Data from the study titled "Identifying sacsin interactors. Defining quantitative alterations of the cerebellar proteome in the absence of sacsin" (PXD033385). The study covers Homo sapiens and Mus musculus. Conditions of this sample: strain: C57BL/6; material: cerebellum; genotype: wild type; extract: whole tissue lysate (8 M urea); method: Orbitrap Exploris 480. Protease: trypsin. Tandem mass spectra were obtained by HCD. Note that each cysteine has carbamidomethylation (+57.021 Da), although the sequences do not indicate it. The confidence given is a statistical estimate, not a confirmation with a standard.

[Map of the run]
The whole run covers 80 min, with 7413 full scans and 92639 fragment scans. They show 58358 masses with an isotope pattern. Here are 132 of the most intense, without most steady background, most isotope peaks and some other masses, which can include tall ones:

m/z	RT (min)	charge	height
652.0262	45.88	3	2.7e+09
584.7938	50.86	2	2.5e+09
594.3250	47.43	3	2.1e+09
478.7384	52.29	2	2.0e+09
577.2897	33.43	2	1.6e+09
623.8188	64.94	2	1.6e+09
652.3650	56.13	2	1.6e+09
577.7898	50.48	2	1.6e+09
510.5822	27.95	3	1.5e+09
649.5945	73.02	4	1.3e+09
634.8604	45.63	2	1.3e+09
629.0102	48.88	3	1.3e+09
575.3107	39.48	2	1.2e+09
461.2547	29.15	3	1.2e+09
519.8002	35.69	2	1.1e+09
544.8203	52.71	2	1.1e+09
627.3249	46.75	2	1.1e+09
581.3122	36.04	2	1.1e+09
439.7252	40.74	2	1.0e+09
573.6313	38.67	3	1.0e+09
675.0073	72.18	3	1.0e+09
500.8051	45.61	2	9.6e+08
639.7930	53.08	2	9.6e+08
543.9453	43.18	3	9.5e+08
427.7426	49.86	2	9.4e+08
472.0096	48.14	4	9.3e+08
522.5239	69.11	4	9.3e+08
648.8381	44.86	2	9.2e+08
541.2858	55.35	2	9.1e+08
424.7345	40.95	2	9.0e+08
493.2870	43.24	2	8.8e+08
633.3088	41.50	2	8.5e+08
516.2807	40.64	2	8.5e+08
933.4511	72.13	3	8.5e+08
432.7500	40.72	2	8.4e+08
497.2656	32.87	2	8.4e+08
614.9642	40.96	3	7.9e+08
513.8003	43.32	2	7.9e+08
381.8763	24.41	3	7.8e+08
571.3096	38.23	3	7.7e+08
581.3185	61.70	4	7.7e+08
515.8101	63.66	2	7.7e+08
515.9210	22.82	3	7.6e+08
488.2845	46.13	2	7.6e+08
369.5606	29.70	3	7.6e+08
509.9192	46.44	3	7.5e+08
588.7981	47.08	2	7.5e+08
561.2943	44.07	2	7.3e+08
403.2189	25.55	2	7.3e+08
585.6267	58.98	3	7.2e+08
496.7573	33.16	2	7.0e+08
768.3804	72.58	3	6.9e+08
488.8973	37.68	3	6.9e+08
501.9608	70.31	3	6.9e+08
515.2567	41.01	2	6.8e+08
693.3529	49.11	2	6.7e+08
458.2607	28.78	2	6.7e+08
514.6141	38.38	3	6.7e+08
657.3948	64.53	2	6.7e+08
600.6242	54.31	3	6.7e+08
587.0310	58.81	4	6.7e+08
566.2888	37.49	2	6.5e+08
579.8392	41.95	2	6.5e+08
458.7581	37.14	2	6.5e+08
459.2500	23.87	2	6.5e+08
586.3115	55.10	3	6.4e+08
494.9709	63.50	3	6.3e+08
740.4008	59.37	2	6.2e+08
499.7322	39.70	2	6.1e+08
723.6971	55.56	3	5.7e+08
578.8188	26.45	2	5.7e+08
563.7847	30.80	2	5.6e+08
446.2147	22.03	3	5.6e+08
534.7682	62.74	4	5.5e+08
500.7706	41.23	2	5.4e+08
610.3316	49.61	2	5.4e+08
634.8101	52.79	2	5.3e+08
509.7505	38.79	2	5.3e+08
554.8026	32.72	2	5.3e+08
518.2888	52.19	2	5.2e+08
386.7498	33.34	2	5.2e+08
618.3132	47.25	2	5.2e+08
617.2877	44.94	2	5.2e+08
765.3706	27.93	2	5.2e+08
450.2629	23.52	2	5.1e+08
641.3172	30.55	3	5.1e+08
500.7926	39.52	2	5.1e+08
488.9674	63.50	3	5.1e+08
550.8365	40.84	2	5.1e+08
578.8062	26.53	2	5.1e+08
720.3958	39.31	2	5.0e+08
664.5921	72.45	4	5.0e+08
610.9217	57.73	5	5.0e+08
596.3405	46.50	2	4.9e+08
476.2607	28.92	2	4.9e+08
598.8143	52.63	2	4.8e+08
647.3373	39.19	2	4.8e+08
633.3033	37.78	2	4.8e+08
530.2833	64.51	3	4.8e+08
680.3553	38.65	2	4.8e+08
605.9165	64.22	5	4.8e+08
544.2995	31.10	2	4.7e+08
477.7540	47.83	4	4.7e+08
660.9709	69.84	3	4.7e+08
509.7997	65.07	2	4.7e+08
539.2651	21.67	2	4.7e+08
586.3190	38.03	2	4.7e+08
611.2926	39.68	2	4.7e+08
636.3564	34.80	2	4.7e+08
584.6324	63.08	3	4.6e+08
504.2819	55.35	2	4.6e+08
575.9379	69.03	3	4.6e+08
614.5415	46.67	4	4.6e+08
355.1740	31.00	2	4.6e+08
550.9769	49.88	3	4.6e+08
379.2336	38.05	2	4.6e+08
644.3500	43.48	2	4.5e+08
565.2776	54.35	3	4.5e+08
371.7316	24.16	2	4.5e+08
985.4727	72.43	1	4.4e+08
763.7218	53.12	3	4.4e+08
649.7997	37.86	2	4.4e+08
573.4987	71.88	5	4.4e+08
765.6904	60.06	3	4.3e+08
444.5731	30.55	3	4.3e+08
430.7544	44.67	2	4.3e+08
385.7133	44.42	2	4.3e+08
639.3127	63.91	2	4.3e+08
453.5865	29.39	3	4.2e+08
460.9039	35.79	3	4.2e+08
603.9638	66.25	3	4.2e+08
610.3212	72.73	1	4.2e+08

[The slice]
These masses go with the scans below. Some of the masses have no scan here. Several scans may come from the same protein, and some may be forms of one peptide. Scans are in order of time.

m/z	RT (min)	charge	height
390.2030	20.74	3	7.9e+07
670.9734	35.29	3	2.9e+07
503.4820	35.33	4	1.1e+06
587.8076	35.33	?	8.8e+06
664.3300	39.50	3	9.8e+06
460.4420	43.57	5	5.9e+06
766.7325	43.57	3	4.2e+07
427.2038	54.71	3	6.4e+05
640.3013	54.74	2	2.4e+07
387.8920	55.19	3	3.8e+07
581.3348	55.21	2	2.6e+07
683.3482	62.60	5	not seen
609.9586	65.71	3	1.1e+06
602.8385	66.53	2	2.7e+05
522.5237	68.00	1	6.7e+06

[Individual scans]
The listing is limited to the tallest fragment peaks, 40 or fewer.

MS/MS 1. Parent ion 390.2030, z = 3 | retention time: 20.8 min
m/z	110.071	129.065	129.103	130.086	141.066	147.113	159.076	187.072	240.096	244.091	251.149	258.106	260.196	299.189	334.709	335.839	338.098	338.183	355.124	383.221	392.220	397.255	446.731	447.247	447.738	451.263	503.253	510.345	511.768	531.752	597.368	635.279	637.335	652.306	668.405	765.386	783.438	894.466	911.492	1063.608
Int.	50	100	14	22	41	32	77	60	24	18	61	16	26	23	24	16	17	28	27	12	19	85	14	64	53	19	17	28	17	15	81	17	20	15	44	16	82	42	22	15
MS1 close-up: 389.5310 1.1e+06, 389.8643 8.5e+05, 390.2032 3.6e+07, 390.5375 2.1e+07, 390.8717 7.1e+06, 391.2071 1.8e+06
Candidate: AGEQDASIHLK
Conf.: 0.99
Not ruled out: n/a
Marked peaks: 110.071 -> imm H; 129.065 -> b2; 129.103 -> y1-H2O; 130.086 -> y1-NH3; 141.066 -> int(AS-H2O); 147.113 -> y1; 159.076 -> int(AS); 187.072 -> int(GE); 240.096 -> b3-H2O; 244.091 -> int(QD); 251.149 -> int(IH); 258.106 -> b3; 260.196 -> y2; 299.189 -> y5²⁺; 334.709 -> y6²⁺; 338.183 -> int(SIH); 383.221 -> y7-H2O²⁺; 392.220 -> y7²⁺; 397.255 -> y3; 447.247 -> y8-H2O²⁺; 447.738 -> y8-NH3²⁺; 451.263 -> int(SIHL); 510.345 -> y4; 511.768 -> y9-H2O²⁺; 597.368 -> y5; 668.405 -> y6; 783.438 -> y7; 894.466 -> y8-NH3; 911.492 -> y8

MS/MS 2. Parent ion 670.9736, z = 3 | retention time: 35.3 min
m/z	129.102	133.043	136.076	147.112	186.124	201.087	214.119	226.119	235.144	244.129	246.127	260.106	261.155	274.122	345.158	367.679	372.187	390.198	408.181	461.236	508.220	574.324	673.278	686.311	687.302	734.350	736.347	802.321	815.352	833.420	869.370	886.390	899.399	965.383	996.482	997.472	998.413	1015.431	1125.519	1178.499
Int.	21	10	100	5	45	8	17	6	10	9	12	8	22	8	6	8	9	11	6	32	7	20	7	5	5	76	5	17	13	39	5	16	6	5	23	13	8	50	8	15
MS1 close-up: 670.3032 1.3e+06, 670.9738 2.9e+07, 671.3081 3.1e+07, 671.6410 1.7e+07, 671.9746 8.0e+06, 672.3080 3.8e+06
Candidate: NVDKNDEAEYVCIAENK
Conf.: 0.99
Not ruled out: n/a
Marked peaks: 129.102 -> y1-H2O; 133.043 -> imm C(cam); 136.076 -> imm Y; 147.112 -> y1; 186.124 -> a2; 201.087 -> int(EA); 214.119 -> b2; 244.129 -> y2-NH3; 246.127 -> int(CI-CO); 260.106 -> int(VC); 261.155 -> y2; 274.122 -> int(CI); 345.158 -> int(CIA); 367.679 -> y6²⁺; 372.187 -> y3-H2O; 390.198 -> y3; 408.181 -> b7²⁺; 461.236 -> y4; 508.220 -> b9²⁺; 574.324 -> y5; 686.311 -> b6; 734.350 -> y6; 815.352 -> b7; 833.420 -> y7; 869.370 -> b8-NH3; 886.390 -> b8; 899.399 -> y15²⁺; 996.482 -> y8; 998.413 -> b9-NH3; 1015.431 -> b9; 1125.519 -> y9; 1178.499 -> b10

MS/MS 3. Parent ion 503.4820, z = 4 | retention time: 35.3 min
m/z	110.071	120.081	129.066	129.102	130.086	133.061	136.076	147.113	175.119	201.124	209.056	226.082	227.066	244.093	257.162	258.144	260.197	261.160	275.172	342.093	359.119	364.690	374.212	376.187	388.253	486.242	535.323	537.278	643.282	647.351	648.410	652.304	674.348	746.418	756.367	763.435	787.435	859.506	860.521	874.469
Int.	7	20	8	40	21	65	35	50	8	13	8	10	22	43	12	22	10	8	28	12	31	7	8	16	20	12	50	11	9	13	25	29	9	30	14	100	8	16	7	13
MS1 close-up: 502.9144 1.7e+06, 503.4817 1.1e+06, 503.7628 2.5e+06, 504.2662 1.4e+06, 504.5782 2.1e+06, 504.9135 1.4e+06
Candidate: NVDKNDEAEYVCIAENK
Conf.: 0.60
Not ruled out: n/a
Marked peaks: 129.102 -> y1-H2O; 130.086 -> y1-NH3; 136.076 -> imm Y; 147.113 -> y1; 261.160 -> y2
Likely also present: DQDIFIQK (2+, m/z 503.76): 244.093 -> b2; 275.172 -> y2; 359.119 -> b3; 388.253 -> y3; 535.323 -> y4; 648.410 -> y5; 763.435 -> y6

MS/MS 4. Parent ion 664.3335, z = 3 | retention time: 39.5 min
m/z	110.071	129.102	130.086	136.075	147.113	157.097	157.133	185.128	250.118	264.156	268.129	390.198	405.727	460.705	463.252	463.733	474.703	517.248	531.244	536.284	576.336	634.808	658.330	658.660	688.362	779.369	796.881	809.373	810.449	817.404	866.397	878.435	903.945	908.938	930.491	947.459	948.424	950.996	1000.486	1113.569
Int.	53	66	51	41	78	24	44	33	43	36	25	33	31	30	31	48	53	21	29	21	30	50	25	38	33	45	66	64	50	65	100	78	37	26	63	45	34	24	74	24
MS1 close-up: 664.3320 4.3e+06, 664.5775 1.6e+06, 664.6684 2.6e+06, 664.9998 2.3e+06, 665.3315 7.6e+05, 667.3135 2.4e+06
Candidate: RRVDFHDVQDYADNIK
Conf.: 0.90
Not ruled out: n/a
Marked peaks: 110.071 -> imm H; 129.102 -> y1-H2O; 130.086 -> y1-NH3; 136.075 -> imm Y; 147.113 -> y1; 264.156 -> b4²⁺; 463.733 -> b7²⁺; 634.808 -> b10²⁺; 658.330 -> p-H2O³⁺; 658.660 -> p-H2O³⁺ isotope; 809.373 -> b13²⁺; 866.397 -> b14²⁺; 908.938 -> y15-H2O²⁺

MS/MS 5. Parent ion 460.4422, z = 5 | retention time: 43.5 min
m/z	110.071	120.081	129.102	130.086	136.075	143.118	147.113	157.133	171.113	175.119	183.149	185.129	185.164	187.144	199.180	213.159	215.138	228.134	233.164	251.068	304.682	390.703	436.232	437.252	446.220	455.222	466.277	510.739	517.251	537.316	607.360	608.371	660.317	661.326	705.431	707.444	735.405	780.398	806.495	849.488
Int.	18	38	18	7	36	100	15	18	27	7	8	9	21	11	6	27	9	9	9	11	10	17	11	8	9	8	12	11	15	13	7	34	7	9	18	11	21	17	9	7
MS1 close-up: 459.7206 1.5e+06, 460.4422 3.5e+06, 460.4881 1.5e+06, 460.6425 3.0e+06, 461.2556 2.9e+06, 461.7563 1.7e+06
Candidate: AVGLISHVLEQNQEGDAAYRK
Conf.: 0.90
Not ruled out: n/a
Marked peaks: 110.071 -> imm H; 129.102 -> y1-H2O; 130.086 -> y1-NH3; 136.075 -> imm Y; 143.118 -> a2; 147.113 -> y1; 171.113 -> b2; 185.164 -> int(VL-CO); 213.159 -> int(VL); 228.134 -> b3; 304.682 -> y5²⁺; 390.703 -> y7²⁺; 437.252 -> int(ISHV); 446.220 -> y8-H2O²⁺; 455.222 -> y8²⁺; 466.277 -> y3; 510.739 -> y9-NH3²⁺; 537.316 -> y4; 780.398 -> y7

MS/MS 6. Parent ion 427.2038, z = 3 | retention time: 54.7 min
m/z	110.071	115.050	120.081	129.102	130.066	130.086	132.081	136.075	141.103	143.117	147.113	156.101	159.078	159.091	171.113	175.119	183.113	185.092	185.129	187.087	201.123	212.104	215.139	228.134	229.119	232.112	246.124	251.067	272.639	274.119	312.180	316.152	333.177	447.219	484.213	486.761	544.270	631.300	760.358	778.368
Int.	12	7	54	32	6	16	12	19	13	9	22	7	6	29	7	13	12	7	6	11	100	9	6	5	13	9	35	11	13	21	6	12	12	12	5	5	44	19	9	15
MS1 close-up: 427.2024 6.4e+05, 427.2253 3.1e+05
Candidate: DISWFSPNGEK
Conf.: 0.99
Not ruled out: n/a
Marked peaks: 120.081 -> imm F; 129.102 -> y1-H2O; 130.066 -> y2-NH3²⁺; 130.086 -> y1-NH3; 147.113 -> y1; 159.091 -> imm W; 185.092 -> int(SP); 201.123 -> a2; 212.104 -> int(PN); 229.119 -> b2; 246.124 -> int(SW-CO); 272.639 -> y5²⁺; 274.119 -> int(SW); 316.152 -> b3; 333.177 -> y3; 447.219 -> y4; 484.213 -> b4-H2O; 544.270 -> y5; 631.300 -> y6; 760.358 -> y7-H2O; 778.368 -> y7

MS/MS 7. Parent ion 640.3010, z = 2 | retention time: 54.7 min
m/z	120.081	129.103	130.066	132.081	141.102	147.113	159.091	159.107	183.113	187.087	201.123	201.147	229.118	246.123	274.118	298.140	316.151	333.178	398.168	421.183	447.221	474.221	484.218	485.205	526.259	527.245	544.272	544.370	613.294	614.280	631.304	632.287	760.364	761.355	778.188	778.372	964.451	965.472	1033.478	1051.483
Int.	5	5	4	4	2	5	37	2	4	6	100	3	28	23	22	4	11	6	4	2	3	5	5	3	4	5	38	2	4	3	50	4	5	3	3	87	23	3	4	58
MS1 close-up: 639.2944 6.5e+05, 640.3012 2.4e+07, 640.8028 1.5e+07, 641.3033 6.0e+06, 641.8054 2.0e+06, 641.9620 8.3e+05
Same neutral mass as scan 6, at another charge and at about the same time. Recurring here: scan 6's b2, b3, y1, y3, y4, y5, y6 and y7.
Candidate: DISWFSPNGEK
Conf.: 0.99
Not ruled out: n/a
Marked peaks: 120.081 -> imm F; 129.103 -> y1-H2O; 147.113 -> y1; 159.091 -> imm W; 201.123 -> a2; 229.118 -> b2; 246.123 -> int(SW-CO); 274.118 -> int(SW); 298.140 -> b3-H2O; 316.151 -> b3; 333.178 -> y3; 398.168 -> int(PNGE); 421.183 -> int(SWF); 447.221 -> y4; 474.221 -> y8-NH3²⁺; 484.218 -> b4-H2O; 526.259 -> y5-H2O; 527.245 -> y5-NH3; 544.272 -> y5; 613.294 -> y6-H2O; 614.280 -> y6-NH3; 631.304 -> y6; 760.364 -> y7-H2O; 778.372 -> y7; 964.451 -> y8; 1033.478 -> y9-H2O; 1051.483 -> y9

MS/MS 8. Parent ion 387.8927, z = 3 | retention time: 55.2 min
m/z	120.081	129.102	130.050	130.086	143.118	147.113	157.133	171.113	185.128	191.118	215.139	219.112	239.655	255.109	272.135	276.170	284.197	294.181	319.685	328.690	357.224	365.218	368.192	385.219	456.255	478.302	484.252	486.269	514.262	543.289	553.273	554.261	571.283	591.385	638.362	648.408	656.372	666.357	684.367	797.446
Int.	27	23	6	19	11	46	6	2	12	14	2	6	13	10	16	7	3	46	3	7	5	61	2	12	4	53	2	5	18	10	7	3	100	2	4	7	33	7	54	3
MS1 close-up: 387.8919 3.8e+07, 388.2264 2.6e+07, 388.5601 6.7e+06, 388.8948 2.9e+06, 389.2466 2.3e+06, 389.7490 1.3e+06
Candidate: DRLEGLLAFK
Conf.: 0.99
Not ruled out: n/a
Marked peaks: 120.081 -> imm F; 129.102 -> y1-H2O; 130.086 -> y1-NH3; 143.118 -> int(GL-CO); 147.113 -> y1; 157.133 -> int(LA-CO); 171.113 -> int(GL); 185.128 -> int(LA); 191.118 -> int(AF-CO); 219.112 -> int(AF); 239.655 -> y4²⁺; 255.109 -> b2-NH3; 272.135 -> b2; 276.170 -> y2-H2O; 284.197 -> int(GLL); 294.181 -> y2; 357.224 -> a3; 365.218 -> y3; 368.192 -> b3-NH3; 385.219 -> b3; 456.255 -> int(RLEG); 478.302 -> y4; 486.269 -> a4; 514.262 -> b4; 543.289 -> a5; 553.273 -> b5-H2O; 554.261 -> b5-NH3; 571.283 -> b5; 591.385 -> y5; 648.408 -> y6; 656.372 -> a6; 666.357 -> b6-H2O; 684.367 -> b6; 797.446 -> b7

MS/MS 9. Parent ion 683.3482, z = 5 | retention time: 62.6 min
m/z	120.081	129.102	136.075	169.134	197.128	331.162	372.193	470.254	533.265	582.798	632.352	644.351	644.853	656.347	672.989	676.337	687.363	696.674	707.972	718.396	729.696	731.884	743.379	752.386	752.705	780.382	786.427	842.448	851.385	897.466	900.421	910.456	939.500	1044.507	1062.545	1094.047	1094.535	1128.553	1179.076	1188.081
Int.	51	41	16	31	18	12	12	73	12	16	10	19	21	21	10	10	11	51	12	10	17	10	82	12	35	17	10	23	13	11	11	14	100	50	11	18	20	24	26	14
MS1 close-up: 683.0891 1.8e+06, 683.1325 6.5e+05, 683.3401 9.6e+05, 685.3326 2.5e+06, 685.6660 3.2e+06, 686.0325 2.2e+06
Candidate: WTNHRGAEIVADTFRDFAVSTVPVSGSSHLR
Conf.: 0.90
Not ruled out: n/a
Marked peaks: 120.081 -> imm F; 169.134 -> int(VP-CO); 197.128 -> int(VP); 331.162 -> int(VSGS); 372.193 -> y7²⁺; 470.254 -> y9²⁺; 533.265 -> b9²⁺; 582.798 -> b10²⁺; 656.347 -> y6; 672.989 -> b17³⁺; 696.674 -> b18³⁺; 729.696 -> b19³⁺; 743.379 -> y7; 842.448 -> y8; 939.500 -> y9; 1044.507 -> b18²⁺; 1094.047 -> b19²⁺; 1128.553 -> b20-H2O²⁺; 1179.076 -> b21-H2O²⁺; 1188.081 -> b21²⁺

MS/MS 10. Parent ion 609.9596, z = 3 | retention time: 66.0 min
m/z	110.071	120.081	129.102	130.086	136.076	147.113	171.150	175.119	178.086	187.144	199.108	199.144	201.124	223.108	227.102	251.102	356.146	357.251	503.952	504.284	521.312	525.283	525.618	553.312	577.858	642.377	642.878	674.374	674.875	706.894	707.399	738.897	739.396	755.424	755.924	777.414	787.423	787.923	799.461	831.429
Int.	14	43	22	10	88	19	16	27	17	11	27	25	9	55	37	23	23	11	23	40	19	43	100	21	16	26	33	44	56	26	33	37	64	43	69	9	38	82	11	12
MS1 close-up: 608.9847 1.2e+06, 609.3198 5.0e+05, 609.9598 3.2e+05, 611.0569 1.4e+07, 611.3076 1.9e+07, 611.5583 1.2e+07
Candidate: QSTQVMAASM(ox)SAFDPLK
Conf.: 0.35
Not ruled out: QSTQVM(ox)AASMSAFDPLK [0.25]
Marked peaks, taking the likeliest candidate: 120.081 -> imm F; 129.102 -> y1-H2O; 130.086 -> y1-NH3; 147.113 -> y1; 357.251 -> y3; 777.414 -> y7

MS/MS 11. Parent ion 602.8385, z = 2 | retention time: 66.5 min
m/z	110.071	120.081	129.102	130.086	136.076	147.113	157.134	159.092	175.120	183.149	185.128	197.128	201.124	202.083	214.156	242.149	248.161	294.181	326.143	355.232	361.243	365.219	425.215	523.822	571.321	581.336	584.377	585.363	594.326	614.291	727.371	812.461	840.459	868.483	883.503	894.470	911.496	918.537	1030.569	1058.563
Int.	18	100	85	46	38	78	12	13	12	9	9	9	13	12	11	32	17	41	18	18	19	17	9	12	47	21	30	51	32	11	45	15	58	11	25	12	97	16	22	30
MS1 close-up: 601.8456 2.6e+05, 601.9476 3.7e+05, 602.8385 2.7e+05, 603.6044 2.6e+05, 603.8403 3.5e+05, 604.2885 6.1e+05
Against scan 8, the neutral mass is about 43.01 Da heavier. Shared peaks include scan 8's y1, y2 and y3. Moved by the same mass: scan 8's b5 to 614.291, b6 to 727.371, b7 to 840.459.
Candidate: (carb)-DRLEGLLAFK
Conf.: 0.70
Not ruled out: n/a
Marked peaks: 120.081 -> imm F; 129.102 -> y1-H2O; 130.086 -> y1-NH3; 147.113 -> y1; 157.134 -> int(LA-CO); 185.128 -> int(LA); 294.181 -> y2; 355.232 -> int(GLLA); 365.219 -> y3; 523.822 -> y9²⁺; 594.326 -> p-NH3²⁺; 614.291 -> b5; 727.371 -> b6; 812.461 -> a7; 840.459 -> b7; 883.503 -> a8; 894.470 -> b8-NH3; 911.496 -> b8; 1030.569 -> a9; 1058.563 -> b9

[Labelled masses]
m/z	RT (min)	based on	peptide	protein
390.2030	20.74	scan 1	AGEQDASIHLK	Ncam1
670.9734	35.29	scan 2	NVDKNDEAEYVCIAENK	Ncam1
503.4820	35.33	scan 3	NVDKNDEAEYVCIAENK (uncertain)	Ncam1, if the peptide is right
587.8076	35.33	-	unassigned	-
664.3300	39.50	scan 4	RRVDFHDVQDYADNIK	Rab24
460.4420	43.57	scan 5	AVGLISHVLEQNQEGDAAYRK	Auh
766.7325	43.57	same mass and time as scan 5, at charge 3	AVGLISHVLEQNQEGDAAYRK	Auh
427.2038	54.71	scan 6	DISWFSPNGEK	Ncam1
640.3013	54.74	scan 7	DISWFSPNGEK	Ncam1
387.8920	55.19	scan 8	DRLEGLLAFK	Auh
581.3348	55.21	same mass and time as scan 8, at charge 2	DRLEGLLAFK	Auh
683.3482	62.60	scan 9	WTNHRGAEIVADTFRDFAVSTVPVSGSSHLR	Ddah2
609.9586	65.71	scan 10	QSTQVMAASM(ox)SAFDPLK (only a guess)	Tfg, if the peptide is right
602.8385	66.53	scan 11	(carb)-DRLEGLLAFK (uncertain)	Auh, if the peptide is right
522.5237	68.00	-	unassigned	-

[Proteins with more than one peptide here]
- Scans 1, 2, 6 and 7: 3 peptides of Neural cell adhesion molecule 1 (Ncam1, P13595). These scans cover residues 51-61 and 277-304 of its 1115 residues. Scan 3 may belong here too.
- Scans 5 and 8: 2 peptides of Methylglutaconyl-CoA hydratase, mitochondrial (Auh, Q9JLZ3). These scans cover residues 225-245 and 295-304 of its 314 residues. Scan 11 may belong here too.